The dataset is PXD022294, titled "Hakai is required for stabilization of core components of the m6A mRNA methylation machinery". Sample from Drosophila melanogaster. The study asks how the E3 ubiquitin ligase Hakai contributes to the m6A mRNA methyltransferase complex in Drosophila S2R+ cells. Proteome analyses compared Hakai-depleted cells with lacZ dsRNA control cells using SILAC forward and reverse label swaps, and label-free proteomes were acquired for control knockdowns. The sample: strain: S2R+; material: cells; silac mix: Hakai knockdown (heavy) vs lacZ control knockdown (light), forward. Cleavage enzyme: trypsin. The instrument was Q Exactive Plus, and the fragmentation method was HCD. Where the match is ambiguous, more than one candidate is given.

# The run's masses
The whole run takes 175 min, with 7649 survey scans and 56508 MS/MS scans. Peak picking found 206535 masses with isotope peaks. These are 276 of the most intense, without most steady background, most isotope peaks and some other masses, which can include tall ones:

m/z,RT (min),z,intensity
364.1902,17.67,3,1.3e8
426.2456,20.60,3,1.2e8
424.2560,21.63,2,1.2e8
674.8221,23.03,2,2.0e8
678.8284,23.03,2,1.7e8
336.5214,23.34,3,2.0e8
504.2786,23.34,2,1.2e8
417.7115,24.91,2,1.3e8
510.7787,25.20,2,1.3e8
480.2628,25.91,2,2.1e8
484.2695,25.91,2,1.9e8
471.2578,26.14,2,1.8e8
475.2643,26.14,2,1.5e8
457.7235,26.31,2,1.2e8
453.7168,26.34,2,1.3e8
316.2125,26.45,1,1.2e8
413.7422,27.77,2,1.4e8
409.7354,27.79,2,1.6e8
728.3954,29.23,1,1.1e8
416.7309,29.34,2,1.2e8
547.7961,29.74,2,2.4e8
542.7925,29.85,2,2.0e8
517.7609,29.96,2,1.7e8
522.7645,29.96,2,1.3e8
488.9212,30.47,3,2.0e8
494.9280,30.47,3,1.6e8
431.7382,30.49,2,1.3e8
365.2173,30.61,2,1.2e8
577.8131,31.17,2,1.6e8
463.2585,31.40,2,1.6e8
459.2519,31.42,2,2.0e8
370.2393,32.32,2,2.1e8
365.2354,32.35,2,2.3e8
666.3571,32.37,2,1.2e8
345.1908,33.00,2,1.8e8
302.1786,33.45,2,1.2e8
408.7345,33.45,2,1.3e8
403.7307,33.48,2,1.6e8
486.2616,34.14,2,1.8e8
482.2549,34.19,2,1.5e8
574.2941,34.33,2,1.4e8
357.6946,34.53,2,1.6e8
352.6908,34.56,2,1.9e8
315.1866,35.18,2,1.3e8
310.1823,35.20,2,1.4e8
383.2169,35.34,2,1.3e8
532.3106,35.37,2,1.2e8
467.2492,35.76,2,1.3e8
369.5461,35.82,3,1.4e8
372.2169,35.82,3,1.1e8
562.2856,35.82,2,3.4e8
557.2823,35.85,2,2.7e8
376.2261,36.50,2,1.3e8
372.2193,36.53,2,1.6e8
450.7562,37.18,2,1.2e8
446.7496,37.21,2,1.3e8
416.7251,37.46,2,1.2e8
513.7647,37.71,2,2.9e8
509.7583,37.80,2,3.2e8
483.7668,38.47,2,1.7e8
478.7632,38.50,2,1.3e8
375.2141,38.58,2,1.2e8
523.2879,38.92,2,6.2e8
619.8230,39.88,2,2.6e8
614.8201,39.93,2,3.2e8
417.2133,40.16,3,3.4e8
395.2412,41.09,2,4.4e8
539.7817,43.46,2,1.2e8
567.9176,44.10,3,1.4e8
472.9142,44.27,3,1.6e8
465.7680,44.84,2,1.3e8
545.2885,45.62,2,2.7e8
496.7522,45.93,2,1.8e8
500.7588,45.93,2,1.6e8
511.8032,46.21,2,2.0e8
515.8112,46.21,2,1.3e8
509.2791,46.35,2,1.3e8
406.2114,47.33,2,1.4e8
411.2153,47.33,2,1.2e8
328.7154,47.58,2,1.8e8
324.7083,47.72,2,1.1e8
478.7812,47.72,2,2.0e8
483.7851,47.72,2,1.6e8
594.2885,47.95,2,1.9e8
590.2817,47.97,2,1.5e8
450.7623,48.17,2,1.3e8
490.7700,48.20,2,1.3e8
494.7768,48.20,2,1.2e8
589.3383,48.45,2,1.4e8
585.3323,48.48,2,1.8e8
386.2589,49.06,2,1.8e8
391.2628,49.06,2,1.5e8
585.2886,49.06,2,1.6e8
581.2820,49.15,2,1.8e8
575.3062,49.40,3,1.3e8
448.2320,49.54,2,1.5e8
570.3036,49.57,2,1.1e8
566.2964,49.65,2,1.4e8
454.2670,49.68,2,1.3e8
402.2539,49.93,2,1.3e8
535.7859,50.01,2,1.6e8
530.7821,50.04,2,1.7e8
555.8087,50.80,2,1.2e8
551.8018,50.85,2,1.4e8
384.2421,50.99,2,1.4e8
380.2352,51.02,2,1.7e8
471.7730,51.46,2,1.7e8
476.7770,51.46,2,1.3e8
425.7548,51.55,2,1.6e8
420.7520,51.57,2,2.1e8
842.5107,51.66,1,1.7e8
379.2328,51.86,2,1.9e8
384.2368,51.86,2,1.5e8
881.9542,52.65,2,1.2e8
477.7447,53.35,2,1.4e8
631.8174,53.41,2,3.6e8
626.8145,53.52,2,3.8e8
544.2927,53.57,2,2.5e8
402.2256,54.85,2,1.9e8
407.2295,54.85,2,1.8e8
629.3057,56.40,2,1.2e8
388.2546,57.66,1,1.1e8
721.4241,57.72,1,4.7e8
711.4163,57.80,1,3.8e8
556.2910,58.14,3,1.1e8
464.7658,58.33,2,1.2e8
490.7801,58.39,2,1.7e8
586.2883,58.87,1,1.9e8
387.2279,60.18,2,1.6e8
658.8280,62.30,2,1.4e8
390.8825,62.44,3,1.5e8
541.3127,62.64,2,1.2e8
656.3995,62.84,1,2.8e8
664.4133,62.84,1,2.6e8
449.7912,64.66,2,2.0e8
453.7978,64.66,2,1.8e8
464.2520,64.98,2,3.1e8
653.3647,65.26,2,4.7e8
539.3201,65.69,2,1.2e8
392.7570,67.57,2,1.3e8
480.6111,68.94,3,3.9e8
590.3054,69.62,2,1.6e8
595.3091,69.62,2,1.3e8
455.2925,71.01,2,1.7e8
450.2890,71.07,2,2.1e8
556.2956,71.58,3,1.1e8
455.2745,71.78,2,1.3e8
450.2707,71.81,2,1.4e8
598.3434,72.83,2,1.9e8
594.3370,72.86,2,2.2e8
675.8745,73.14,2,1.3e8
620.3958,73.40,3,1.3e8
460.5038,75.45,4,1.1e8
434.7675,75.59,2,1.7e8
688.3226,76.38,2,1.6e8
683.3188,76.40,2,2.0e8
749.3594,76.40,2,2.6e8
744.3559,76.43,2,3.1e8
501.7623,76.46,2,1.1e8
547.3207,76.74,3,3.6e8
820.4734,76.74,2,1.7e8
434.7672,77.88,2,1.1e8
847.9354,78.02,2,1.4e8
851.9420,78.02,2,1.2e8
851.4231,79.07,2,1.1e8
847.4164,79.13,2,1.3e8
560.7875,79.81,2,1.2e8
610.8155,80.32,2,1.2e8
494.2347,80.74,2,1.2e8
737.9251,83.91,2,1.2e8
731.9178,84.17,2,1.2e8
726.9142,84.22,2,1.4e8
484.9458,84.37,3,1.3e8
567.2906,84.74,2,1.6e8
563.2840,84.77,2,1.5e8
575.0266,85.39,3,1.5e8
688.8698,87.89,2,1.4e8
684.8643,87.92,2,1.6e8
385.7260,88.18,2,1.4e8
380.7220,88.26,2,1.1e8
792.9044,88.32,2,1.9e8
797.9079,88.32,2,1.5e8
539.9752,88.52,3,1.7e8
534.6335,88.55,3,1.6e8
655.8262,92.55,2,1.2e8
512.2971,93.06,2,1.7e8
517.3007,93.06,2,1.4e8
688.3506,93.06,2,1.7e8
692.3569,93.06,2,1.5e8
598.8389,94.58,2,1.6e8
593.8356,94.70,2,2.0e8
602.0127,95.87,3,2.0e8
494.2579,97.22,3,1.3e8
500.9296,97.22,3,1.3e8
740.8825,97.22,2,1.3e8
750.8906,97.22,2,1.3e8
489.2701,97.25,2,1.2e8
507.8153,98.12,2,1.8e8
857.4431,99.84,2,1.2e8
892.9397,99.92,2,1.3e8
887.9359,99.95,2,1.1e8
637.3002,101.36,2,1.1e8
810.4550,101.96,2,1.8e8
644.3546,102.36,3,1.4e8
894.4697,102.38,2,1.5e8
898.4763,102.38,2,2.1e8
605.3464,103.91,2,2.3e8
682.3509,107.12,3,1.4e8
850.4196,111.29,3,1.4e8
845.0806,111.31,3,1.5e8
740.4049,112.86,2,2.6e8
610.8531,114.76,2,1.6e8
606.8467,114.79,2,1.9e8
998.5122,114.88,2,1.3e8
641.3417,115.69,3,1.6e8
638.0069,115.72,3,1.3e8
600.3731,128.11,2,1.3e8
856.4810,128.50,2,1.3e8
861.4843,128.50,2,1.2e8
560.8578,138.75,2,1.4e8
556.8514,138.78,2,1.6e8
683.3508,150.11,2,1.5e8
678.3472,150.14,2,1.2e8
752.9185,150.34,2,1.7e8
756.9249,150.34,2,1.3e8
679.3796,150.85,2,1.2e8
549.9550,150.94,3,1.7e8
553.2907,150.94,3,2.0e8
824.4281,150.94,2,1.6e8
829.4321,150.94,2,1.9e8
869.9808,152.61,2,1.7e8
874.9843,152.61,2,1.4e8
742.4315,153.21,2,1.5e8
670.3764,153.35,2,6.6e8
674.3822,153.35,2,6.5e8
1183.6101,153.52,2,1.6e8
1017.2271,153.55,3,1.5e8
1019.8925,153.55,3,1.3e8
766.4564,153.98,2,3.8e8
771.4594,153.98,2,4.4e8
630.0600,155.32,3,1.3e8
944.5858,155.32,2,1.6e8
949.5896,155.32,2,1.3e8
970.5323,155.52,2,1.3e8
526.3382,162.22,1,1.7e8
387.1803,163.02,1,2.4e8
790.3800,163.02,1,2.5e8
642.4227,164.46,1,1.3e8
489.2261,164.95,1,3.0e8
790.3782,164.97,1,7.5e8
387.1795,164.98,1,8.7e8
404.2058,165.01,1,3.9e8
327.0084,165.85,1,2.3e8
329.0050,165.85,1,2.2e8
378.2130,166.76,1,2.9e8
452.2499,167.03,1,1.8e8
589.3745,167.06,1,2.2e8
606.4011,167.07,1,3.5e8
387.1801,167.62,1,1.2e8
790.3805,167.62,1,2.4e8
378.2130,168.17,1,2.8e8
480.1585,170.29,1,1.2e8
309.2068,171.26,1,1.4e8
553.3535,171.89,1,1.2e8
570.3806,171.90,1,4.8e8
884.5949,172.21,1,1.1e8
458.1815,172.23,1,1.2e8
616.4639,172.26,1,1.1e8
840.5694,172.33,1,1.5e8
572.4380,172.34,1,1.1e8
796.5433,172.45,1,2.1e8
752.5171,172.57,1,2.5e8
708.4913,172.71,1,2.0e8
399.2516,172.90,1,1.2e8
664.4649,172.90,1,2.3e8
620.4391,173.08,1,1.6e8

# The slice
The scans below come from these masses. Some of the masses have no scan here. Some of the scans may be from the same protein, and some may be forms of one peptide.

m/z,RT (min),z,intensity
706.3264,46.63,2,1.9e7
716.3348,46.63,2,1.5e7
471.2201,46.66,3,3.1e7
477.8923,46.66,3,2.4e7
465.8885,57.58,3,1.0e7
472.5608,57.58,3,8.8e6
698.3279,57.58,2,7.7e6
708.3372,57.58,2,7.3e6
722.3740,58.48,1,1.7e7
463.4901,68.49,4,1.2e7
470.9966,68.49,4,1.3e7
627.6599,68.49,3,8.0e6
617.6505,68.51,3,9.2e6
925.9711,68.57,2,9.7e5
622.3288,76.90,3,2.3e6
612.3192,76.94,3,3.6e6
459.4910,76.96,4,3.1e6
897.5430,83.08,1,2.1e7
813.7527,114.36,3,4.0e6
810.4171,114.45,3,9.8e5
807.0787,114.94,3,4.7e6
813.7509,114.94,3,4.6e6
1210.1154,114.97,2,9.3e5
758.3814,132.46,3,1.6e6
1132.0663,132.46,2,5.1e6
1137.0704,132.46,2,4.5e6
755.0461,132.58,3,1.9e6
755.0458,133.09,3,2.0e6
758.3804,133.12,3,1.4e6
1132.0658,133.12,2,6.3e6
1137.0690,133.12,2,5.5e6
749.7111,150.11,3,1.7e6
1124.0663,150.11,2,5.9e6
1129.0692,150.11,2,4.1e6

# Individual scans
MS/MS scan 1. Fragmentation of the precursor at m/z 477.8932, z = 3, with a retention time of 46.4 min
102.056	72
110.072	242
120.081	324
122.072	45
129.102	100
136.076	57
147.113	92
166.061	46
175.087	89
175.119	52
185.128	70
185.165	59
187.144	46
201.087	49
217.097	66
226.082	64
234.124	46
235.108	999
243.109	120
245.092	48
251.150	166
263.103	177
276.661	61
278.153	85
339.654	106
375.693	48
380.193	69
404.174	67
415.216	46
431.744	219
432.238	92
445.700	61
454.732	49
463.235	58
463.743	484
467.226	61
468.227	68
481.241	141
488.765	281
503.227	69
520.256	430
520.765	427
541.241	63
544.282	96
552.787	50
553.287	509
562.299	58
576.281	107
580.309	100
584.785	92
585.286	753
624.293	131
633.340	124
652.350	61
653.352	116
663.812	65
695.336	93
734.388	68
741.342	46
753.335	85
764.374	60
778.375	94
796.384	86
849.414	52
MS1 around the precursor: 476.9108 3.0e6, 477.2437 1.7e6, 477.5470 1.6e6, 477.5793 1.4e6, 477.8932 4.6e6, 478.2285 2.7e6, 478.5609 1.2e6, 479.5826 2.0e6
Assigned peaks:
* 102.056 = immonium E
* 120.081 = immonium F
* 136.076 = immonium Y
* 185.128 = y1
* 235.108 = a2
* 245.092 = b2-18
* 263.103 = b2
* 415.216 = y6^2
* 431.744 = y7-64^2
* 463.743 = y7^2
* 488.765 = y8-64^2
* 520.765 = y8^2
* 553.287 = y9-64^2
* 576.281 = y9-18^2
* 585.286 = y9^2
Best candidate: DFENPAR(+10.01)PM(+15.99)YR(+10.01) [0.98]
Protein: Protein ROP (Rop, Q07327)

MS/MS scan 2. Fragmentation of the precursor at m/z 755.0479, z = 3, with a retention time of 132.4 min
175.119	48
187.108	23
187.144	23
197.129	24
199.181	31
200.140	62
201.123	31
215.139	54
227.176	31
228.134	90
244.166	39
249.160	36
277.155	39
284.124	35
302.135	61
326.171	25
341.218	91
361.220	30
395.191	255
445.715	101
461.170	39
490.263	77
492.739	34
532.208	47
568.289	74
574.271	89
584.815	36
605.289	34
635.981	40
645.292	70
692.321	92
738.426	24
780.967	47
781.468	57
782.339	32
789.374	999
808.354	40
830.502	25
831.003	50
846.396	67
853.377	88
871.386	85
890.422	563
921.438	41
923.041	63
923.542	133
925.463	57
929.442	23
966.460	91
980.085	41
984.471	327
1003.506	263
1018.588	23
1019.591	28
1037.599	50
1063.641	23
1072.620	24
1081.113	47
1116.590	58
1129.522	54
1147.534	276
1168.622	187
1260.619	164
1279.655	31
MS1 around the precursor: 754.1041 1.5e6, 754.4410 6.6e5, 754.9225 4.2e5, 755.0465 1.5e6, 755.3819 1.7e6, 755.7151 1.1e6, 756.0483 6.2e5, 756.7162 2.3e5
Assigned peaks:
* 175.119 = y1
* 187.108 = int(SV)
* 187.144 = int(IT-28)
* 197.129 = int(IT-18)
* 199.181 = int(LI-28)
* 215.139 = int(IT)
* 227.176 = int(LI)
* 249.160 = int(IY-28)
* 277.155 = int(IY)
* 361.220 = y3
* 395.191 = y7^2
* 445.715 = y8^2
* 461.170 = int(PTM(+15.99)D)
* 490.263 = y4
* 532.208 = int(PTM(+15.99)DA)
* 605.289 = y5
* 645.292 = int(PTM(+15.99)DAI)
* 692.321 = y6
* 782.339 = b7-18
* 789.374 = y7
* 853.377 = b8-18
* 871.386 = b8
* 890.422 = y8
* 966.460 = b9-18
* 984.471 = b9
* 1003.506 = y9
* 1116.590 = y10
* 1129.522 = b10-18
* 1147.534 = b10
* 1260.619 = b11
* 1279.655 = y11
Best candidate: EPLPTM(+15.99)DAIYLITPSDESVR [0.99]
Protein: Protein ROP (Rop, Q07327)

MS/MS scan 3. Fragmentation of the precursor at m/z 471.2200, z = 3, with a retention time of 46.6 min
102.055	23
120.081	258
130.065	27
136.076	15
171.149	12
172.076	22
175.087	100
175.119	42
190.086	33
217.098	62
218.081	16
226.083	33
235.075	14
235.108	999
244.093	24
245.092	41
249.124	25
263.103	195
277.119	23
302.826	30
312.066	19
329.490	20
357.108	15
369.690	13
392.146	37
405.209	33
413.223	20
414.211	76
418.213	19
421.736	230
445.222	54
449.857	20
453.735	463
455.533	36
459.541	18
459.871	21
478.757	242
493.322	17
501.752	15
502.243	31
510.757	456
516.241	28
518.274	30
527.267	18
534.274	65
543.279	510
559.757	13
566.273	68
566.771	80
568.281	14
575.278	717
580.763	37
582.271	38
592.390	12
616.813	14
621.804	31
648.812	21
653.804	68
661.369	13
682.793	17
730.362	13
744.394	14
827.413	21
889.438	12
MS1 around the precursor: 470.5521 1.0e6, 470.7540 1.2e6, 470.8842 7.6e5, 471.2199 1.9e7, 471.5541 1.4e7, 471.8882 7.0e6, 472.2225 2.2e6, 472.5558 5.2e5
Relative to scan 1, the neutral mass is about 20.02 Da lighter. Recurring here: that scan's b2. Moved by the same mass, divided by the ion's charge: scan 1's y6^2 to 405.209, y7^2 to 453.735, y8^2 to 510.757, y9^2 to 575.278.
Assigned peaks:
* 102.055 = immonium E
* 120.081 = immonium F
* 136.076 = immonium Y
* 175.119 = y1
* 226.083 = int(EN-18)
* 235.108 = a2
* 244.093 = int(EN)
* 245.092 = b2-18
* 249.124 = int(FE-28)
* 263.103 = b2
* 277.119 = int(FE)
* 369.690 = y5^2
* 392.146 = b3
* 405.209 = y6^2
* 421.736 = y7-64^2
* 445.222 = y7-17^2
* 453.735 = y7^2
* 478.757 = y8-64^2
* 502.243 = y8-17^2
* 510.757 = y8^2
* 518.274 = y4-64
* 543.279 = y9-64^2
* 566.273 = y9-18^2
* 566.771 = y9-18^2 M+1
* 575.278 = y9^2
* 582.271 = y4
* 616.813 = y10-64^2
* 648.812 = y10^2
* 889.438 = y7-17
Best candidate: DFENPARPM(+15.99)YR [0.99]
Protein: Protein ROP (Rop, Q07327)

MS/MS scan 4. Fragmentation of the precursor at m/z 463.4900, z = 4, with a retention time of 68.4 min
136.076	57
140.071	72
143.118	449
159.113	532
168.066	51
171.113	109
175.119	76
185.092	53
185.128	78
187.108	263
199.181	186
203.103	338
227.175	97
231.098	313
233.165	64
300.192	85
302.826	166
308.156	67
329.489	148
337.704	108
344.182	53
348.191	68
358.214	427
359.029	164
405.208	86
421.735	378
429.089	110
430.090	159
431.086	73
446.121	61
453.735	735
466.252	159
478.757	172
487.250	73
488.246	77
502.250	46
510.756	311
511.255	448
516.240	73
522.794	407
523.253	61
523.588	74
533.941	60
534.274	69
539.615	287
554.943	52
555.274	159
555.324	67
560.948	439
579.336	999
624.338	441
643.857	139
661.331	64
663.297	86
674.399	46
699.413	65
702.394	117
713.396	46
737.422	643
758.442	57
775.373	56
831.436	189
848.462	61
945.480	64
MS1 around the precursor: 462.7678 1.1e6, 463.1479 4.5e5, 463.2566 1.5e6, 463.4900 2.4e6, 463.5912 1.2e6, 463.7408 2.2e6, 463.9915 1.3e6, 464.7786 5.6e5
Relative to scan 3, this peptide measures about 439.29 Da heavier. Shared peaks include that scan's y1, y6^2, y7^2 and y8^2. Shifted by that mass: that scan's b2 to 702.394 (b6 here), b3 to 831.436 (b7 here).
Assigned peaks:
* 136.076 = immonium Y
* 143.118 = a2
* 171.113 = b2
* 175.119 = y1
* 302.826 = y7^3
* 405.208 = y6^2
* 421.735 = y7-64^2
* 453.735 = y7^2
* 478.757 = y8-64^2
* 510.756 = y8^2
* 523.253 = y12^3
* 523.588 = y12^3 M+1
* 555.324 = b5
* 560.948 = y13^3
* 674.399 = a6
* 702.394 = b6
* 775.373 = y12-18^2
* 831.436 = b7
* 945.480 = b8
Best candidate: GLIRDFENPARPM(+15.99)YR [0.99]
Protein: Protein ROP (Rop, Q07327)

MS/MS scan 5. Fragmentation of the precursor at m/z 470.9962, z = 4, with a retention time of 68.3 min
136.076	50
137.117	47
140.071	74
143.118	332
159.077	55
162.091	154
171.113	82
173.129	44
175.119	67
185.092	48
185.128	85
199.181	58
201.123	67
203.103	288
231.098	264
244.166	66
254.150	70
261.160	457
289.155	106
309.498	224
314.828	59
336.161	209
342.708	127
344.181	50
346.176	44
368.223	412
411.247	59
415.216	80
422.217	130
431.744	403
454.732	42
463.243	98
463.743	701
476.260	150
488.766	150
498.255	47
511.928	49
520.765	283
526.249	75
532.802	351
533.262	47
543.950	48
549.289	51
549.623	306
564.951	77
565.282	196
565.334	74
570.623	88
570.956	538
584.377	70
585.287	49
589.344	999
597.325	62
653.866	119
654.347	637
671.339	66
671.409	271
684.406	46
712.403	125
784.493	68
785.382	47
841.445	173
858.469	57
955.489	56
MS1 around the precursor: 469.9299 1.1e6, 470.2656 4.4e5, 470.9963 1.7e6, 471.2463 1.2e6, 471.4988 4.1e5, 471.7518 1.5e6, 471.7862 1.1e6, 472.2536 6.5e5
Against scan 4, the neutral mass is about 30.02 Da heavier. Recurring here: that scan's b2. Shifted by that mass, divided by the ion's charge: scan 4's y12^3 to 533.262, y13^3 to 570.956.
Assigned peaks:
* 136.076 = immonium Y
* 143.118 = a2
* 171.113 = b2
* 185.128 = y1
* 309.498 = y7^3
* 415.216 = y6^2
* 431.744 = y7-64^2
* 463.743 = y7^2
* 488.766 = y8-64^2
* 511.928 = b13^3
* 520.765 = y8^2
* 533.262 = y12^3
* 565.334 = b5
* 570.956 = y13^3
* 585.287 = y9^2
* 684.406 = a6
* 712.403 = b6
* 841.445 = b7
* 955.489 = b8
Best candidate: GLIR(+10.01)DFENPAR(+10.01)PM(+15.99)YR(+10.01) [0.99]
Protein: Protein ROP (Rop, Q07327)

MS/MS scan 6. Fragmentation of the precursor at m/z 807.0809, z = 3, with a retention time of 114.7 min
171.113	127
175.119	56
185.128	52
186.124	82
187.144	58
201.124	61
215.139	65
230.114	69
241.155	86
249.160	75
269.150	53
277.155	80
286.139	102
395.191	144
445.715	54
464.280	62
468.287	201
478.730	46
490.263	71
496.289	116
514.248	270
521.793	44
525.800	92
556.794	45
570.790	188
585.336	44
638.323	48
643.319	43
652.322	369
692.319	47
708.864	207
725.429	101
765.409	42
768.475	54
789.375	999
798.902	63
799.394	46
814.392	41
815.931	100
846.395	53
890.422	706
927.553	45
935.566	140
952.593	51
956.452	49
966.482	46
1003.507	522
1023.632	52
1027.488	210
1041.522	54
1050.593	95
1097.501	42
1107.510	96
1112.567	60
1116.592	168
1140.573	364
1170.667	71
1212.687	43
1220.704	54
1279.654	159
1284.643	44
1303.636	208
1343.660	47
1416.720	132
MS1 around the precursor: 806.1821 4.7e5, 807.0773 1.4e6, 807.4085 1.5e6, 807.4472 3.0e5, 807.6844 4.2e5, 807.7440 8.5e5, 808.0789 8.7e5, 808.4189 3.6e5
Against scan 2, this peptide measures about 156.10 Da heavier. The peaks in common include that scan's y6, y7, y7^2, y8, y8^2, y9, y10 and y11. Moved by the same mass: scan 2's b8 to 1027.488 (b9 here), b9 to 1140.573 (b10 here), b10 to 1303.636 (b11 here), b11 to 1416.720 (b12 here).
Assigned peaks:
* 175.119 = y1
* 185.128 = int(AI)
* 187.144 = int(IT-28)
* 215.139 = int(IT)
* 249.160 = int(IY-28)
* 277.155 = int(IY)
* 286.139 = int(TPS)
* 395.191 = y7^2
* 445.715 = y8^2
* 478.730 = b8^2
* 490.263 = y4
* 496.289 = b4
* 514.248 = b9^2
* 570.790 = b10^2
* 643.319 = b11-18^2
* 652.322 = b11^2
* 692.319 = y6
* 708.864 = b12^2
* 765.409 = b13^2
* 789.375 = y7
* 815.931 = b14^2
* 890.422 = y8
* 956.452 = b8
* 1003.507 = y9
* 1027.488 = b9
* 1116.592 = y10
* 1140.573 = b10
* 1279.654 = y11
* 1303.636 = b11
* 1416.720 = b12
Best candidate: REPLPTM(+15.99)DAIYLITPSDESVR [0.99]
Protein: Protein ROP (Rop, Q07327)

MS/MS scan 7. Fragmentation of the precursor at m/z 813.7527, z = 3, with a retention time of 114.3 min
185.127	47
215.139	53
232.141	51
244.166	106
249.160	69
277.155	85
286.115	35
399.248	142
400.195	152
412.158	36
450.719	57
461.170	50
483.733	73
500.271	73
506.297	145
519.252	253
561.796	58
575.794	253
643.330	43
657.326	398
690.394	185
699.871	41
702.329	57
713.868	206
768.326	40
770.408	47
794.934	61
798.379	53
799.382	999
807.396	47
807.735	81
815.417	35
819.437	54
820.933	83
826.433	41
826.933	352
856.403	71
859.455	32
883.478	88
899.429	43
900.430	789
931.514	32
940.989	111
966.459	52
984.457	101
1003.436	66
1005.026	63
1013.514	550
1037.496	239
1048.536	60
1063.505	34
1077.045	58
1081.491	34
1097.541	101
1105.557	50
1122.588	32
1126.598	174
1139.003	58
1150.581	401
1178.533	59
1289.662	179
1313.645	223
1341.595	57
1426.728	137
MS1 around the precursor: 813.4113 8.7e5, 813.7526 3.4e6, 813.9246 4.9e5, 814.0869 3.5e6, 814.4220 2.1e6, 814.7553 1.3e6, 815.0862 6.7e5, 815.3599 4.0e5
Assigned peaks:
* 185.127 = y1
* 215.139 = int(IT)
* 249.160 = int(IY-28)
* 277.155 = int(IY)
* 400.195 = y7^2
* 450.719 = y8^2
* 461.170 = int(PTM(+15.99)D)
* 483.733 = b8^2
* 500.271 = y4
* 506.297 = b4
* 519.252 = b9^2
* 575.794 = b10^2
* 657.326 = b11^2
* 702.329 = y6
* 713.868 = b12^2
* 770.408 = b13^2
* 799.382 = y7
* 820.933 = b14^2
* 900.430 = y8
* 966.459 = b8
* 1013.514 = y9
* 1037.496 = b9
* 1122.588 = a10
* 1126.598 = y10
* 1150.581 = b10
* 1289.662 = y11
* 1313.645 = b11
* 1426.728 = b12
Best candidate: R(+10.01)EPLPTM(+15.99)DAIYLITPSDESVR(+10.01) [0.99]
Protein: Protein ROP (Rop, Q07327)

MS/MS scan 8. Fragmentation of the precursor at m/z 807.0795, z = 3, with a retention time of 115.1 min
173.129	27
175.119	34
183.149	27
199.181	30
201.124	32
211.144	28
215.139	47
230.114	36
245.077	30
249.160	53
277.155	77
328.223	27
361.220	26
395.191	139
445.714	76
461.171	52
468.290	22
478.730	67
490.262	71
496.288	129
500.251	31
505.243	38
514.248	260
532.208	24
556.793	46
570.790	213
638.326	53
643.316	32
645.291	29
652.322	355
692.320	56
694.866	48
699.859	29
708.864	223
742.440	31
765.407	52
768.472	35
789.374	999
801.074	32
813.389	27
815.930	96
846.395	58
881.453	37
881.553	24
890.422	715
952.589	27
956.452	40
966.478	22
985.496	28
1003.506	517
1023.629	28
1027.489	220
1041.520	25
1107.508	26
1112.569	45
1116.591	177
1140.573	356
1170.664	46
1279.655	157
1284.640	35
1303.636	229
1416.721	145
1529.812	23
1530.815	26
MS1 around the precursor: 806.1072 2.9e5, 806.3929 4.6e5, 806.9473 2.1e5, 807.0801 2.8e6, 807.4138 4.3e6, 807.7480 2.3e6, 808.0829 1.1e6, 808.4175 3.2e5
The same precursor as scan 6 and at about the same time. Shared peaks include that scan's y6, y7, y7^2, y8, y8^2, y9, y10 and y11.
Assigned peaks:
* 175.119 = y1
* 183.149 = int(PL-28)
* 211.144 = int(PL)
* 215.139 = int(IT)
* 245.077 = int(DE)
* 249.160 = int(IY-28)
* 277.155 = int(IY)
* 328.223 = int(LIT)
* 361.220 = y3
* 395.191 = y7^2
* 445.714 = y8^2
* 461.171 = int(PTM(+15.99)D)
* 468.290 = a4
* 478.730 = b8^2
* 490.262 = y4
* 496.288 = b4
* 505.243 = b9-18^2
* 514.248 = b9^2
* 532.208 = int(PTM(+15.99)DA)
* 570.790 = b10^2
* 643.316 = b11-18^2
* 645.291 = int(PTM(+15.99)DAI)
* 652.322 = b11^2
* 692.320 = y6
* 699.859 = b12-18^2
* 708.864 = b12^2
* 765.407 = b13^2
* 789.374 = y7
* 801.074 = parent-18^3
* 815.930 = b14^2
* 890.422 = y8
* 956.452 = b8
* 985.496 = y9-18
* 1003.506 = y9
* 1027.489 = b9
* 1116.591 = y10
* 1140.573 = b10
* 1279.655 = y11
* 1303.636 = b11
* 1416.721 = b12
* 1529.812 = b13
* 1530.815 = b13 M+1
Best candidate: REPLPTM(+15.99)DAIYLITPSDESVR [0.99]
Protein: Protein ROP (Rop, Q07327)

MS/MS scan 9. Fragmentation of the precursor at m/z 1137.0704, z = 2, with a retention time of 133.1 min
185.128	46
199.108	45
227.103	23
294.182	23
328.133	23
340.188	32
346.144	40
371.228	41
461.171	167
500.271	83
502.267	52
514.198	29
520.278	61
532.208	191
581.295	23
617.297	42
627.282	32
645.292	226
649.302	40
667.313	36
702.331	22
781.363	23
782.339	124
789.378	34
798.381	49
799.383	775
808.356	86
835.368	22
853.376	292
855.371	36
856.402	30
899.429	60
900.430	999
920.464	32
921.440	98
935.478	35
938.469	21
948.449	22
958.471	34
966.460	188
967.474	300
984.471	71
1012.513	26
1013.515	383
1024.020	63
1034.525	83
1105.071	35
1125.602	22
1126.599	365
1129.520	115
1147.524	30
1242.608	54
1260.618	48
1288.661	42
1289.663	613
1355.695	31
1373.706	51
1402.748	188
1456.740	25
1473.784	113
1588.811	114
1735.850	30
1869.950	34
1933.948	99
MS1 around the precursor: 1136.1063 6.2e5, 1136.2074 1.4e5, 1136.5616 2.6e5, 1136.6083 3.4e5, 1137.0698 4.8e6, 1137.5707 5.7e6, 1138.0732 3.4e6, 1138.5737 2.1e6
Relative to scan 2, this peptide measures about 10.00 Da heavier. Shared peaks include scan 2's b9 and b11. Moved by the same mass: that scan's y1 to 185.128, y3 to 371.228, y4 to 500.271, y6 to 702.331, y7 to 799.383.
Assigned peaks:
* 185.128 = y1
* 199.108 = a2
* 227.103 = b2
* 328.133 = int(PTM(+15.99)-18)
* 340.188 = b3
* 346.144 = int(PTM(+15.99))
* 371.228 = y3
* 461.171 = int(PTM(+15.99)D)
* 500.271 = y4
* 520.278 = b5-18
* 532.208 = int(PTM(+15.99)DA)
* 645.292 = int(PTM(+15.99)DAI)
* 667.313 = b6-18
* 702.331 = y6
* 782.339 = b7-18
* 799.383 = y7
* 853.376 = b8-18
* 900.430 = y8
* 935.478 = y17-64^2
* 958.471 = y17-18^2
* 966.460 = b9-18
* 967.474 = y17^2
* 984.471 = b9
* 1013.515 = y9
* 1024.020 = y18^2
* 1105.071 = parent-64^2
* 1126.599 = y10
* 1129.520 = b10-18
* 1242.608 = b11-18
* 1260.618 = b11
* 1289.663 = y11
* 1355.695 = b12-18
* 1373.706 = b12
* 1402.748 = y12
* 1456.740 = b13-18
* 1473.784 = y13
* 1588.811 = y14
* 1735.850 = y15
* 1869.950 = y17-64
* 1933.948 = y17
Best candidate: EPLPTM(+15.99)DAIYLITPSDESVR(+10.01) [0.99]
Protein: Protein ROP (Rop, Q07327)

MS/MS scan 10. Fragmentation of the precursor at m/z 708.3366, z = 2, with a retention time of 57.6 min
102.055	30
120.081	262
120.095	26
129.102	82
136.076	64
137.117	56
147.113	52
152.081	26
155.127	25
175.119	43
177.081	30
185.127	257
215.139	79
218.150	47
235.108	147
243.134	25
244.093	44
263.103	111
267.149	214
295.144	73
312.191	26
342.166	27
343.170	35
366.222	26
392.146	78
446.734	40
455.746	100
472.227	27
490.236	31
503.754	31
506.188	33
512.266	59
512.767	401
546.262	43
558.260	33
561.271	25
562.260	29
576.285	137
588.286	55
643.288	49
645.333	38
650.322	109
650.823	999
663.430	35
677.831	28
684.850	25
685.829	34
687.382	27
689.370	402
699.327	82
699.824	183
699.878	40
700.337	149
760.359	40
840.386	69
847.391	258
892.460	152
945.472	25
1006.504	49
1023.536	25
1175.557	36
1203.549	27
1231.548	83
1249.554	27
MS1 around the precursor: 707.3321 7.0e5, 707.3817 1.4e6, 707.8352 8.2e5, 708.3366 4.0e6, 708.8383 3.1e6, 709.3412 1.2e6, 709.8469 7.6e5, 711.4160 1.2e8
Relative to scan 1, the neutral mass is about 16.00 Da lighter. The peaks in common include scan 1's b2 and y1. Moved by the same mass, divided by the ion's charge: that scan's y7^2 to 455.746, y8^2 to 512.767.
Assigned peaks:
* 102.055 = immonium E
* 120.081 = immonium F
* 136.076 = immonium Y
* 185.127 = y1
* 235.108 = a2
* 244.093 = int(EN)
* 263.103 = b2
* 392.146 = b3
* 455.746 = y7^2
* 506.188 = b4
* 512.767 = y8^2
* 576.285 = y4
* 650.823 = y10^2
* 699.327 = parent-18^2
* 699.824 = parent-17^2
* 840.386 = b7
* 1203.549 = a10
* 1231.548 = b10
Best candidate: DFENPAR(+10.01)PMYR(+10.01) [0.98]
Protein: Protein ROP (Rop, Q07327)

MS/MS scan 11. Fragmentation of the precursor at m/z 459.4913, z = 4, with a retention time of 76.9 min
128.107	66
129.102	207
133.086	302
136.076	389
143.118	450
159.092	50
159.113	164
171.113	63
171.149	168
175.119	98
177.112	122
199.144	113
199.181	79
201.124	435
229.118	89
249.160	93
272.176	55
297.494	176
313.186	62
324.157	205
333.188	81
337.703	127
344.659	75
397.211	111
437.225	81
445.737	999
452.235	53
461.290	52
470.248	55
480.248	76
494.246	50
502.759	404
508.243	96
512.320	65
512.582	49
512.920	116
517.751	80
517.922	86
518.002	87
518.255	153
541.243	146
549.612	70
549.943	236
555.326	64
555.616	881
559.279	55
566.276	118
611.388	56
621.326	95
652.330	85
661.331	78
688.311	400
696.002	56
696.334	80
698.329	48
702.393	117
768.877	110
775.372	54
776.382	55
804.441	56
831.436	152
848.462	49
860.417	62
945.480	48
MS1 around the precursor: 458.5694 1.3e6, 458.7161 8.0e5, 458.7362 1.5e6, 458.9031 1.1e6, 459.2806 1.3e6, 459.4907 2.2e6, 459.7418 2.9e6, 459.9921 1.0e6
Relative to scan 4, this peptide measures about 15.99 Da lighter. Recurring here: scan 4's b2, b5, b6, b7, b8 and y1. Moved by the same mass, divided by the ion's charge: that scan's y6^2 to 397.211, y7^2 to 445.737, y7^3 to 297.494, y8^2 to 502.759, y12^3 to 517.922.
Assigned peaks:
* 136.076 = immonium Y
* 143.118 = a2
* 171.113 = b2
* 175.119 = y1
* 297.494 = y7^3
* 397.211 = y6^2
* 437.225 = y7-17^2
* 445.737 = y7^2
* 494.246 = y8-17^2
* 502.759 = y8^2
* 517.922 = y12^3
* 518.255 = y12^3 M+1
* 555.326 = b5
* 555.616 = y13^3
* 566.276 = y4
* 698.329 = y11^2
* 702.393 = b6
* 776.382 = y12^2
* 831.436 = b7
* 945.480 = b8
Best candidate: GLIRDFENPARPMYR [0.99]
Protein: Protein ROP (Rop, Q07327)

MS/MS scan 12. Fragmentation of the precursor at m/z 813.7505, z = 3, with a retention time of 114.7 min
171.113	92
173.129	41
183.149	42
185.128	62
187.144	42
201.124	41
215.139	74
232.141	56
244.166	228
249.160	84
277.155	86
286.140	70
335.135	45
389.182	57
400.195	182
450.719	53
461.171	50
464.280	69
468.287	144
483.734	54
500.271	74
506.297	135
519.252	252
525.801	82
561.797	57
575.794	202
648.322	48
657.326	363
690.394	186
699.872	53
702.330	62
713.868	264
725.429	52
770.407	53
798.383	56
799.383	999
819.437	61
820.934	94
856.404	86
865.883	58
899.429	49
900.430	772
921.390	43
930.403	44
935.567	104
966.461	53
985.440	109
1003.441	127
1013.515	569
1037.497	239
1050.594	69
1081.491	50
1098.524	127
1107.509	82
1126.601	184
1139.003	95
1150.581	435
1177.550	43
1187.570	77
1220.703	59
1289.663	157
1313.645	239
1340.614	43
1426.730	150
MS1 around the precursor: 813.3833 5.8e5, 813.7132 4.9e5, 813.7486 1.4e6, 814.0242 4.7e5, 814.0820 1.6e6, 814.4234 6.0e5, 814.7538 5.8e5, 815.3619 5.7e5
The same precursor as scan 7 and at about the same time. Shared peaks include scan 7's y6, y7, y7^2, y8, y8^2, y9, y10 and y11.
Assigned peaks:
* 185.128 = y1
* 187.144 = int(IT-28)
* 215.139 = int(IT)
* 249.160 = int(IY-28)
* 277.155 = int(IY)
* 286.140 = int(TPS)
* 400.195 = y7^2
* 450.719 = y8^2
* 461.171 = int(PTM(+15.99)D)
* 483.734 = b8^2
* 500.271 = y4
* 506.297 = b4
* 519.252 = b9^2
* 575.794 = b10^2
* 648.322 = b11-18^2
* 657.326 = b11^2
* 702.330 = y6
* 713.868 = b12^2
* 770.407 = b13^2
* 799.383 = y7
* 820.934 = b14^2
* 900.430 = y8
* 966.461 = b8
* 1013.515 = y9
* 1037.497 = b9
* 1126.601 = y10
* 1150.581 = b10
* 1289.663 = y11
* 1313.645 = b11
* 1426.730 = b12
Best candidate: R(+10.01)EPLPTM(+15.99)DAIYLITPSDESVR(+10.01) [0.99]
Protein: Protein ROP (Rop, Q07327)

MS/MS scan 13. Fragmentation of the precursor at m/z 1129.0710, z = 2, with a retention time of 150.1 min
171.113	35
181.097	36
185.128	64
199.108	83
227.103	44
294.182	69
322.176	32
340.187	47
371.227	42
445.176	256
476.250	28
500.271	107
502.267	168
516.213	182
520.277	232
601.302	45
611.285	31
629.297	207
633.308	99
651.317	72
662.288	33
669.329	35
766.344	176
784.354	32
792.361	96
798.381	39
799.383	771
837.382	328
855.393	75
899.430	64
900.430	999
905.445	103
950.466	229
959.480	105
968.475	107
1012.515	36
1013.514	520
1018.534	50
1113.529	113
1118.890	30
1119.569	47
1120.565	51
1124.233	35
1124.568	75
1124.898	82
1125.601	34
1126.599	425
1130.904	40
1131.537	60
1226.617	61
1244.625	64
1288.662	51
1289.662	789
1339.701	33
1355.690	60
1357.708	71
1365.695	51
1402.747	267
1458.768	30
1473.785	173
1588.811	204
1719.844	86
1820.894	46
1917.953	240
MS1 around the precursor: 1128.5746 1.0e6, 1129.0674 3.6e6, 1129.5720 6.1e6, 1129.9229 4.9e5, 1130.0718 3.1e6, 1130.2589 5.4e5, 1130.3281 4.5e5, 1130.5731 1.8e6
Compared with scan 9, this peptide measures about 16.00 Da lighter. Shared peaks include scan 9's y7, y8, y9, y10, y11, y12, y13 and y14. Moved by the same mass: that scan's b9 to 968.475, b11 to 1244.625, b12 to 1357.708, y15 to 1719.844, y17 to 1917.953.
Assigned peaks:
* 185.128 = y1
* 199.108 = a2
* 227.103 = b2
* 322.176 = b3-18
* 340.187 = b3
* 371.227 = y3
* 445.176 = int(PTMD)
* 500.271 = y4
* 516.213 = int(PTMDA)
* 520.277 = b5-18
* 629.297 = int(PTMDAI)
* 651.317 = b6-18
* 669.329 = b6
* 766.344 = b7-18
* 784.354 = b7
* 799.383 = y7
* 837.382 = b8-18
* 855.393 = b8
* 900.430 = y8
* 950.466 = b9-18
* 959.480 = y17^2
* 968.475 = b9
* 1013.514 = y9
* 1113.529 = b10-18
* 1120.565 = parent-17^2
* 1126.599 = y10
* 1131.537 = b10
* 1226.617 = b11-18
* 1244.625 = b11
* 1289.662 = y11
* 1339.701 = b12-18
* 1357.708 = b12
* 1402.747 = y12
* 1458.768 = b13
* 1473.785 = y13
* 1588.811 = y14
* 1719.844 = y15
* 1820.894 = y16
* 1917.953 = y17
Best candidate: EPLPTMDAIYLITPSDESVR(+10.01) [0.99]
Protein: Protein ROP (Rop, Q07327)

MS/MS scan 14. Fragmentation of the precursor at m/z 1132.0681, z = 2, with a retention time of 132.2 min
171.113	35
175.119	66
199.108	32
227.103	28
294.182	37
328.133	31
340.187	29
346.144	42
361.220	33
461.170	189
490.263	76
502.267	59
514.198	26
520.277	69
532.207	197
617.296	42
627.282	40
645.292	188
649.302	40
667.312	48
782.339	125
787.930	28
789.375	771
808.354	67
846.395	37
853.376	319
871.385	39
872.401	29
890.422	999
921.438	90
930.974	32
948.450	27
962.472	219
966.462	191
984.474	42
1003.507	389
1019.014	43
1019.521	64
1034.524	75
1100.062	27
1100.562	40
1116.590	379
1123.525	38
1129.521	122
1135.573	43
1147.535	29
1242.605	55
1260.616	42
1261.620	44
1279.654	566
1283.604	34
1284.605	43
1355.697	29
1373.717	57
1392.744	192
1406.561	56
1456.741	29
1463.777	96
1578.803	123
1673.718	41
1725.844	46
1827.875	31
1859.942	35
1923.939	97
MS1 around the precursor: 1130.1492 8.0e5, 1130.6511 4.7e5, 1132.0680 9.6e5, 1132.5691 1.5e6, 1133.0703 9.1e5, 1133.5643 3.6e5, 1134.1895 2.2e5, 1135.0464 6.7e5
Same neutral mass as scan 2, at another charge and at about the same time. The peaks in common include that scan's y1, y3, y4, y7, y8, y9, y10 and y11.
Assigned peaks:
* 175.119 = y1
* 199.108 = a2
* 227.103 = b2
* 328.133 = int(PTM(+15.99)-18)
* 340.187 = b3
* 346.144 = int(PTM(+15.99))
* 361.220 = y3
* 461.170 = int(PTM(+15.99)D)
* 490.263 = y4
* 520.277 = b5-18
* 532.207 = int(PTM(+15.99)DA)
* 645.292 = int(PTM(+15.99)DAI)
* 667.312 = b6-18
* 782.339 = b7-18
* 789.375 = y7
* 853.376 = b8-18
* 871.385 = b8
* 890.422 = y8
* 962.472 = y17^2
* 966.462 = b9-18
* 984.474 = b9
* 1003.507 = y9
* 1019.014 = y18^2
* 1019.521 = y18^2 M+1
* 1100.062 = parent-64^2
* 1100.562 = parent-64^2 M+1
* 1116.590 = y10
* 1129.521 = b10-18
* 1147.535 = b10
* 1242.605 = b11-18
* 1260.616 = b11
* 1261.620 = b11 M+1
* 1279.654 = y11
* 1355.697 = b12-18
* 1392.744 = y12
* 1456.741 = b13-18
* 1463.777 = y13
* 1578.803 = y14
* 1725.844 = y15
* 1859.942 = y17-64
* 1923.939 = y17
Best candidate: EPLPTM(+15.99)DAIYLITPSDESVR [0.99]
Protein: Protein ROP (Rop, Q07327)

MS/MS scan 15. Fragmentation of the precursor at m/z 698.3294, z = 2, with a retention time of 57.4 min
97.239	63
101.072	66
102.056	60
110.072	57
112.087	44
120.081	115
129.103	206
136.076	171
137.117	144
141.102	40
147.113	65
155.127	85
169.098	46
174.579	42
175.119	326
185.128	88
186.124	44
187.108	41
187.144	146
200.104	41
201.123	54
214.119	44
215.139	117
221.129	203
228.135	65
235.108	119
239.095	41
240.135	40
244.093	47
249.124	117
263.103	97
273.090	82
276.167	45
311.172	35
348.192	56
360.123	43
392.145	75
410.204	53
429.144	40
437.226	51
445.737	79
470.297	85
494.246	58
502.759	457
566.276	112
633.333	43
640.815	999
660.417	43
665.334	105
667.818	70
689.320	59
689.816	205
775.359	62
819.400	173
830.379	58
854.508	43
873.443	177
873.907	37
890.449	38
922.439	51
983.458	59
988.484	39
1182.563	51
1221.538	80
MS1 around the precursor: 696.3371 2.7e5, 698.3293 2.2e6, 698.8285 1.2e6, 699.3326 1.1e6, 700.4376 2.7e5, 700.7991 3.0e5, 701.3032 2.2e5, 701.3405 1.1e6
Against scan 3, the neutral mass is about 15.99 Da lighter. Recurring here: that scan's b2, b3 and y1. Shifted by that mass, divided by the ion's charge: that scan's y4 to 566.276, y7^2 to 445.737, y8^2 to 502.759, y10^2 to 640.815.
Assigned peaks:
* 102.056 = immonium E
* 112.087 = immonium R-17
* 120.081 = immonium F
* 136.076 = immonium Y
* 141.102 = int(PA-28)
* 169.098 = int(PA)
* 175.119 = y1
* 235.108 = a2
* 244.093 = int(EN)
* 263.103 = b2
* 392.145 = b3
* 437.226 = y7-17^2
* 445.737 = y7^2
* 494.246 = y8-17^2
* 502.759 = y8^2
* 566.276 = y4
* 640.815 = y10^2
* 689.320 = parent-18^2
* 689.816 = parent-17^2
* 830.379 = b7
* 873.443 = y7-17
* 1221.538 = b10
Best candidate: DFENPARPMYR [0.98]
Protein: Protein ROP (Rop, Q07327)

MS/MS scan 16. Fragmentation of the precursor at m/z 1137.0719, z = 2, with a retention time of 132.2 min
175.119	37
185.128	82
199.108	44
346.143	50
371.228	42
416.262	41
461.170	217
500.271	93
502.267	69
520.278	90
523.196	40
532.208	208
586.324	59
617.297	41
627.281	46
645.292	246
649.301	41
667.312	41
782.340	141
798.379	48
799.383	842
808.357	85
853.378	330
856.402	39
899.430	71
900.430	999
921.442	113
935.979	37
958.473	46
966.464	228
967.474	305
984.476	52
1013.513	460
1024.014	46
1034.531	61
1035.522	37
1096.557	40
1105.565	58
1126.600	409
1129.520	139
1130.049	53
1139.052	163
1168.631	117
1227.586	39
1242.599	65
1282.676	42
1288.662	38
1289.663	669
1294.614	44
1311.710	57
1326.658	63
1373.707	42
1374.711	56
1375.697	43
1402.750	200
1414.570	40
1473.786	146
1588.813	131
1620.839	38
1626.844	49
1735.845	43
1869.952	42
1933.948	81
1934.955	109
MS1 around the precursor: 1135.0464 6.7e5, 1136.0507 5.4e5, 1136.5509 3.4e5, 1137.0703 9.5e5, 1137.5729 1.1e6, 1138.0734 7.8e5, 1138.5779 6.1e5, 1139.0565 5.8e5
Same precursor as scan 9. Recurring here: that scan's y11, y12, y13, y14, y15, y17, y17^2 and y18^2.
Assigned peaks:
* 185.128 = y1
* 199.108 = a2
* 346.143 = int(PTM(+15.99))
* 371.228 = y3
* 461.170 = int(PTM(+15.99)D)
* 500.271 = y4
* 520.278 = b5-18
* 532.208 = int(PTM(+15.99)DA)
* 645.292 = int(PTM(+15.99)DAI)
* 667.312 = b6-18
* 782.340 = b7-18
* 799.383 = y7
* 853.378 = b8-18
* 900.430 = y8
* 958.473 = y17-18^2
* 966.464 = b9-18
* 967.474 = y17^2
* 984.476 = b9
* 1013.513 = y9
* 1024.014 = y18^2
* 1126.600 = y10
* 1129.520 = b10-18
* 1242.599 = b11-18
* 1289.663 = y11
* 1373.707 = b12
* 1374.711 = b12 M+1
* 1402.750 = y12
* 1473.786 = y13
* 1588.813 = y14
* 1735.845 = y15
* 1869.952 = y17-64
* 1933.948 = y17
* 1934.955 = y17 M+1
Best candidate: EPLPTM(+15.99)DAIYLITPSDESVR(+10.01) [0.99]
Protein: Protein ROP (Rop, Q07327)

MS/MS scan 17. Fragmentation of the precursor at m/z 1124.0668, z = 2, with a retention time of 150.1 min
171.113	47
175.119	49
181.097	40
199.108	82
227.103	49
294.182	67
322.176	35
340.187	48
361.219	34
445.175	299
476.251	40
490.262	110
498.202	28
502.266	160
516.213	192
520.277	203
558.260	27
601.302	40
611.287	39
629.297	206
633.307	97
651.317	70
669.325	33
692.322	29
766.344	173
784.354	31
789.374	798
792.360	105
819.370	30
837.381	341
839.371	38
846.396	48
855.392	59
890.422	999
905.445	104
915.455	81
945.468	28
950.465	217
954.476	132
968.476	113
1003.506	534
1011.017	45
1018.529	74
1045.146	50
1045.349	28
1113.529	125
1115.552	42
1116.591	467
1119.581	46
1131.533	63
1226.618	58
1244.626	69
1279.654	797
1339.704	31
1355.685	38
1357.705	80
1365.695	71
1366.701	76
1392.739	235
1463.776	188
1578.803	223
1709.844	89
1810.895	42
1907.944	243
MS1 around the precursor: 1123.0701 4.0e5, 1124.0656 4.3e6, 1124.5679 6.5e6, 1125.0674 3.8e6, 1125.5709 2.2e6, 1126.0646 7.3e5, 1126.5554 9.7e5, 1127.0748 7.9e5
Relative to scan 13, the neutral mass is about 10.01 Da lighter. The peaks in common include scan 13's b3, b6, b7, b8, b9, b10, b11 and b12. Moved by the same mass: scan 13's y1 to 175.119, y3 to 361.219, y4 to 490.262, y7 to 789.374, y8 to 890.422.
Assigned peaks:
* 175.119 = y1
* 199.108 = a2
* 227.103 = b2
* 322.176 = b3-18
* 340.187 = b3
* 361.219 = y3
* 445.175 = int(PTMD)
* 490.262 = y4
* 516.213 = int(PTMDA)
* 520.277 = b5-18
* 629.297 = int(PTMDAI)
* 651.317 = b6-18
* 669.325 = b6
* 692.322 = y6
* 766.344 = b7-18
* 784.354 = b7
* 789.374 = y7
* 837.381 = b8-18
* 855.392 = b8
* 890.422 = y8
* 945.468 = y17-18^2
* 950.465 = b9-18
* 954.476 = y17^2
* 968.476 = b9
* 1003.506 = y9
* 1011.017 = y18^2
* 1113.529 = b10-18
* 1115.552 = parent-17^2
* 1116.591 = y10
* 1131.533 = b10
* 1226.618 = b11-18
* 1244.626 = b11
* 1279.654 = y11
* 1339.704 = b12-18
* 1357.705 = b12
* 1392.739 = y12
* 1463.776 = y13
* 1578.803 = y14
* 1709.844 = y15
* 1810.895 = y16
* 1907.944 = y17
Best candidate: EPLPTMDAIYLITPSDESVR [0.99]
Protein: Protein ROP (Rop, Q07327)

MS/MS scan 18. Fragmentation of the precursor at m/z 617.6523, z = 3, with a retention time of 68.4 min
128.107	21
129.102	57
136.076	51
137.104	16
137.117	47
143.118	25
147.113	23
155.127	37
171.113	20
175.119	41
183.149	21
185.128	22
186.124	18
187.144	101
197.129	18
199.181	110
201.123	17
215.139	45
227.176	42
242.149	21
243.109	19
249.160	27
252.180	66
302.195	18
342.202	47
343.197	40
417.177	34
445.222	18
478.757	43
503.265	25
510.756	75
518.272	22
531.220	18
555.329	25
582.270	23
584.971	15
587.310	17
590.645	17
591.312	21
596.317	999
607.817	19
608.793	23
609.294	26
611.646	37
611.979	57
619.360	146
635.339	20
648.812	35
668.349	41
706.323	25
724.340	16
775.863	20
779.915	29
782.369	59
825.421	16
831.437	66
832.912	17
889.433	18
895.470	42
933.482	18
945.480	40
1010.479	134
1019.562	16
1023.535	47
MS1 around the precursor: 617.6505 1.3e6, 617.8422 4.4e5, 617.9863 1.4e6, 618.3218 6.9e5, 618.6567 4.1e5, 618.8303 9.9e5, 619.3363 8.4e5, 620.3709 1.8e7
The same neutral mass as scan 4, at another charge and at about the same time. The peaks in common include scan 4's b2, b5, b7, b8, y1 and y8^2.
Assigned peaks:
* 136.076 = immonium Y
* 143.118 = a2
* 171.113 = b2
* 175.119 = y1
* 445.222 = y7-17^2
* 478.757 = y8-64^2
* 510.756 = y8^2
* 518.272 = y4-64
* 555.329 = b5
* 582.270 = y4
* 596.317 = parent-64^3
* 611.646 = parent-18^3
* 611.979 = parent-17^3
* 635.339 = b11^2
* 648.812 = y10^2
* 706.323 = y11^2
* 775.863 = y12-17^2
* 831.437 = b7
* 889.433 = y7-17
* 945.480 = b8
Best candidate: GLIRDFENPARPM(+15.99)YR [0.99]
Protein: Protein ROP (Rop, Q07327)

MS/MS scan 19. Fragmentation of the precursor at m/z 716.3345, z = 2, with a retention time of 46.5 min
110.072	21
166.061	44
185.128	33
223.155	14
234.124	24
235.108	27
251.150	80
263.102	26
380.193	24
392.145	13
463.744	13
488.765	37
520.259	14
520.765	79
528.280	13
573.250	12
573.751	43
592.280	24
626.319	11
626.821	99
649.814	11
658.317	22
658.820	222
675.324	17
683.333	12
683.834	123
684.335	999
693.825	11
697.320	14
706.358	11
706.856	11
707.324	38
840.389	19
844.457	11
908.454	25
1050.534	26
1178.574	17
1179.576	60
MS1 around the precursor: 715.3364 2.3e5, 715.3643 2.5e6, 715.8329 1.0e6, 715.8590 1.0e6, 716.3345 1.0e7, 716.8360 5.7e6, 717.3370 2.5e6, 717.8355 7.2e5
Same neutral mass as scan 1, at another charge and at about the same time. Shared peaks include scan 1's b2, y1, y7^2 and y8^2.
Assigned peaks:
* 185.128 = y1
* 235.108 = a2
* 263.102 = b2
* 392.145 = b3
* 463.744 = y7^2
* 488.765 = y8-64^2
* 520.765 = y8^2
* 528.280 = y4-64
* 592.280 = y4
* 626.821 = y10-64^2
* 649.814 = y10-18^2
* 658.820 = y10^2
* 684.335 = parent-64^2
* 707.324 = parent-18^2
* 840.389 = b7
Best candidate: DFENPAR(+10.01)PM(+15.99)YR(+10.01) [0.99]
Protein: Protein ROP (Rop, Q07327)

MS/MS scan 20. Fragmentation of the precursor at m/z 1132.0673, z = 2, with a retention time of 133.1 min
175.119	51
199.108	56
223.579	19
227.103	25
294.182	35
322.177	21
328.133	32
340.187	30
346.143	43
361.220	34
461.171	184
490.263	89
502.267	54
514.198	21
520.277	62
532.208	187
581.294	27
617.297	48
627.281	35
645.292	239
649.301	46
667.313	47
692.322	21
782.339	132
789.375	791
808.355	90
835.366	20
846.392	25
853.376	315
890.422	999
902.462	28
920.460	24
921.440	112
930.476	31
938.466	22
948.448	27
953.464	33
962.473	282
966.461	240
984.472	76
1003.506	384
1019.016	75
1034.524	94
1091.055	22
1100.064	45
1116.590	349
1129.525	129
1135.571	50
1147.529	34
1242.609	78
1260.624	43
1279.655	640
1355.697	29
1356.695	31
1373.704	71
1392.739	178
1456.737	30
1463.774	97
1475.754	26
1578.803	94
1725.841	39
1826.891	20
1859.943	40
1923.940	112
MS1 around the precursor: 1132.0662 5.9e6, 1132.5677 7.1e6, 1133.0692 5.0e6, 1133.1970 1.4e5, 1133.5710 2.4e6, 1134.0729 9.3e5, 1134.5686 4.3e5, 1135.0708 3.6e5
Same precursor as scan 14. Recurring here: scan 14's y11, y12, y13, y14, y15, y17, y17^2 and y18^2.
Assigned peaks:
* 175.119 = y1
* 199.108 = a2
* 227.103 = b2
* 322.177 = b3-18
* 328.133 = int(PTM(+15.99)-18)
* 340.187 = b3
* 346.143 = int(PTM(+15.99))
* 361.220 = y3
* 461.171 = int(PTM(+15.99)D)
* 490.263 = y4
* 520.277 = b5-18
* 532.208 = int(PTM(+15.99)DA)
* 645.292 = int(PTM(+15.99)DAI)
* 667.313 = b6-18
* 692.322 = y6
* 782.339 = b7-18
* 789.375 = y7
* 853.376 = b8-18
* 890.422 = y8
* 930.476 = y17-64^2
* 953.464 = y17-18^2
* 962.473 = y17^2
* 966.461 = b9-18
* 984.472 = b9
* 1003.506 = y9
* 1019.016 = y18^2
* 1100.064 = parent-64^2
* 1116.590 = y10
* 1129.525 = b10-18
* 1147.529 = b10
* 1242.609 = b11-18
* 1260.624 = b11
* 1279.655 = y11
* 1355.697 = b12-18
* 1356.695 = b12-18 M+1
* 1373.704 = b12
* 1392.739 = y12
* 1456.737 = b13-18
* 1463.774 = y13
* 1578.803 = y14
* 1725.841 = y15
* 1826.891 = y16
* 1859.943 = y17-64
* 1923.940 = y17
Best candidate: EPLPTM(+15.99)DAIYLITPSDESVR [0.99]
Protein: Protein ROP (Rop, Q07327)

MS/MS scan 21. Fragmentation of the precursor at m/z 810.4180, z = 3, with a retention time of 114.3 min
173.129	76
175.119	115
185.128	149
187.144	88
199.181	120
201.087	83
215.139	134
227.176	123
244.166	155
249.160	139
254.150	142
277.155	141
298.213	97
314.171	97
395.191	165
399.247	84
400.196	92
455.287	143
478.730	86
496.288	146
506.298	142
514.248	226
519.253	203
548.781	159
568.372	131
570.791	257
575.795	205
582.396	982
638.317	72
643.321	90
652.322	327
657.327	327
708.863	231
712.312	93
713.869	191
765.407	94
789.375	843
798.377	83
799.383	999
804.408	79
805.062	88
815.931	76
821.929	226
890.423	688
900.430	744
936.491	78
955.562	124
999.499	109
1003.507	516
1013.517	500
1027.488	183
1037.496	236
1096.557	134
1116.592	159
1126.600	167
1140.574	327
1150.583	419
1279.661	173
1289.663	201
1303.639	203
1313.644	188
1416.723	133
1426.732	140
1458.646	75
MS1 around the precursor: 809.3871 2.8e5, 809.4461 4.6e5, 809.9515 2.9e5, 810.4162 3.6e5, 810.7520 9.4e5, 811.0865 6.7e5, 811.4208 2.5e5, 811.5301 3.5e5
Assigned peaks: no ion series assigned
Best candidate: no confident match

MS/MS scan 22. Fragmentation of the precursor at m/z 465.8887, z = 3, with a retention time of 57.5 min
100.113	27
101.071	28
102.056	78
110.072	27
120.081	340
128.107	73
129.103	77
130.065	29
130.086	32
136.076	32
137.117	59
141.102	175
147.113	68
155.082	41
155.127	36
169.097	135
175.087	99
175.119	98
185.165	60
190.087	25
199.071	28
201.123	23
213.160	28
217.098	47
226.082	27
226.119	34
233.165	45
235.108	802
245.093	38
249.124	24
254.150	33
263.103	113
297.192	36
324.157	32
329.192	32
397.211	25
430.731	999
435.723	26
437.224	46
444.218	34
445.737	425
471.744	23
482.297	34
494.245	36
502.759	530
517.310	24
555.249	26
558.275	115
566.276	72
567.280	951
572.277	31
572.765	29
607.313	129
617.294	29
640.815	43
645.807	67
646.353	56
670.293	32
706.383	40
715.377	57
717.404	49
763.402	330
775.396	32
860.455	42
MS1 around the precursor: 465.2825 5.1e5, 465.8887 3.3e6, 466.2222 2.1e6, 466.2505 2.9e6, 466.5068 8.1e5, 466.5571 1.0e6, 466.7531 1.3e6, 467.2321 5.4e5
The same neutral mass as scan 15, at another charge and at about the same time. Shared peaks include scan 15's b2, y1, y4, y7^2, y8^2 and y10^2.
Assigned peaks:
* 102.056 = immonium E
* 120.081 = immonium F
* 136.076 = immonium Y
* 141.102 = int(PA-28)
* 169.097 = int(PA)
* 175.119 = y1
* 235.108 = a2
* 245.093 = b2-18
* 263.103 = b2
* 397.211 = y6^2
* 437.224 = y7-17^2
* 445.737 = y7^2
* 494.245 = y8-17^2
* 502.759 = y8^2
* 558.275 = y9-18^2
* 566.276 = y4
* 567.280 = y9^2
* 640.815 = y10^2
Best candidate: DFENPARPMYR [0.99]
Protein: Protein ROP (Rop, Q07327)

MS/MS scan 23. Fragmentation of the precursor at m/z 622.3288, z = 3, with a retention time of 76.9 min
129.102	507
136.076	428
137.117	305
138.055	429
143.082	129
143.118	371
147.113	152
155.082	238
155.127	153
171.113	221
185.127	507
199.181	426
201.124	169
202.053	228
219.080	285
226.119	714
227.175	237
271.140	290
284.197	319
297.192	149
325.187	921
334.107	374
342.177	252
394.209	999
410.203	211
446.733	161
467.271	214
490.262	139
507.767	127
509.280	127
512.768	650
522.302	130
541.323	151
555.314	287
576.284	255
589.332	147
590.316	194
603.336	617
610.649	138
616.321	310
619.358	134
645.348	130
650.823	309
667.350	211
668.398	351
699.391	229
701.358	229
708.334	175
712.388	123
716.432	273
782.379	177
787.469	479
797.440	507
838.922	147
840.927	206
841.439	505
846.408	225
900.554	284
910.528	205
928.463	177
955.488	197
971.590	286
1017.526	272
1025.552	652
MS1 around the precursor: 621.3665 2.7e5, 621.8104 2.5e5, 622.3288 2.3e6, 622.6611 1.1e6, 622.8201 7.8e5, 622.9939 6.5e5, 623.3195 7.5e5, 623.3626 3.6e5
Relative to scan 5, this peptide measures about 15.99 Da lighter. Shared peaks include that scan's b2, b7, b8 and y1. Moved by the same mass, divided by the ion's charge: scan 5's y8^2 to 512.768.
Assigned peaks:
* 136.076 = immonium Y
* 143.118 = a2
* 171.113 = b2
* 185.127 = y1
* 284.197 = b3
* 512.768 = y8^2
* 576.284 = y4
* 616.321 = parent-18^3
* 645.348 = b11^2
* 650.823 = y10^2
* 708.334 = y11^2
* 782.379 = y12-18^2
* 838.922 = y13-18^2
* 840.927 = b14^2
* 841.439 = b7
* 955.488 = b8
Best candidate: GLIR(+10.01)DFENPAR(+10.01)PMYR(+10.01) [0.99]
Protein: Protein ROP (Rop, Q07327)

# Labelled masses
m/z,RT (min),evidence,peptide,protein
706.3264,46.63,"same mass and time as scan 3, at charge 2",DFENPARPM(+15.99)YR,Rop
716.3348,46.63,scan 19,DFENPAR(+10.01)PM(+15.99)YR(+10.01),Rop
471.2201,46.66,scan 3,DFENPARPM(+15.99)YR,Rop
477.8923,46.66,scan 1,DFENPAR(+10.01)PM(+15.99)YR(+10.01),Rop
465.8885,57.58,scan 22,DFENPARPMYR,Rop
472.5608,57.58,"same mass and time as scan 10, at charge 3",DFENPAR(+10.01)PMYR(+10.01),Rop
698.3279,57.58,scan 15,DFENPARPMYR,Rop
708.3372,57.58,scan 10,DFENPAR(+10.01)PMYR(+10.01),Rop
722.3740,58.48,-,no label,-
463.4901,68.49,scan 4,GLIRDFENPARPM(+15.99)YR,Rop
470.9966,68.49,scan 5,GLIR(+10.01)DFENPAR(+10.01)PM(+15.99)YR(+10.01),Rop
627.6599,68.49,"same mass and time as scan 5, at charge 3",GLIR(+10.01)DFENPAR(+10.01)PM(+15.99)YR(+10.01),Rop
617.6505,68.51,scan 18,GLIRDFENPARPM(+15.99)YR,Rop
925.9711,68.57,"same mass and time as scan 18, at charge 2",GLIRDFENPARPM(+15.99)YR,Rop
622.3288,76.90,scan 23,GLIR(+10.01)DFENPAR(+10.01)PMYR(+10.01),Rop
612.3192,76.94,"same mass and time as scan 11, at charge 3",GLIRDFENPARPMYR,Rop
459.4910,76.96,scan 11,GLIRDFENPARPMYR,Rop
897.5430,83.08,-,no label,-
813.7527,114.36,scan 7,R(+10.01)EPLPTM(+15.99)DAIYLITPSDESVR(+10.01),Rop
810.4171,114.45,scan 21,no label,-
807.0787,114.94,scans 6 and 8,REPLPTM(+15.99)DAIYLITPSDESVR,Rop
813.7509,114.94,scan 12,R(+10.01)EPLPTM(+15.99)DAIYLITPSDESVR(+10.01),Rop
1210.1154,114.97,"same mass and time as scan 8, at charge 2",REPLPTM(+15.99)DAIYLITPSDESVR,Rop
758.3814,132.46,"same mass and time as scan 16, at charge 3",EPLPTM(+15.99)DAIYLITPSDESVR(+10.01),Rop
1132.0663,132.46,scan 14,EPLPTM(+15.99)DAIYLITPSDESVR,Rop
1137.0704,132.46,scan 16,EPLPTM(+15.99)DAIYLITPSDESVR(+10.01),Rop
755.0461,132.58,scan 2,EPLPTM(+15.99)DAIYLITPSDESVR,Rop
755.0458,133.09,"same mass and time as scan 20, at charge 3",EPLPTM(+15.99)DAIYLITPSDESVR,Rop
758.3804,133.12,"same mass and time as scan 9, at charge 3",EPLPTM(+15.99)DAIYLITPSDESVR(+10.01),Rop
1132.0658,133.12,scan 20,EPLPTM(+15.99)DAIYLITPSDESVR,Rop
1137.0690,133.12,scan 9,EPLPTM(+15.99)DAIYLITPSDESVR(+10.01),Rop
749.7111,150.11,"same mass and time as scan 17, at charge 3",EPLPTMDAIYLITPSDESVR,Rop
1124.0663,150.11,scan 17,EPLPTMDAIYLITPSDESVR,Rop
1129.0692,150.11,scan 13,EPLPTMDAIYLITPSDESVR(+10.01),Rop

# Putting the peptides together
- Scans 1, 2, 3, 4, 5, 6, 7, 8, 9, 10, 11, 12, 13, 14, 15, 16, 17, 18, 19, 20, 22 and 23: 4 peptides of Protein ROP (Rop, Q07327). These scans cover residues 76-111 of its 597 residues.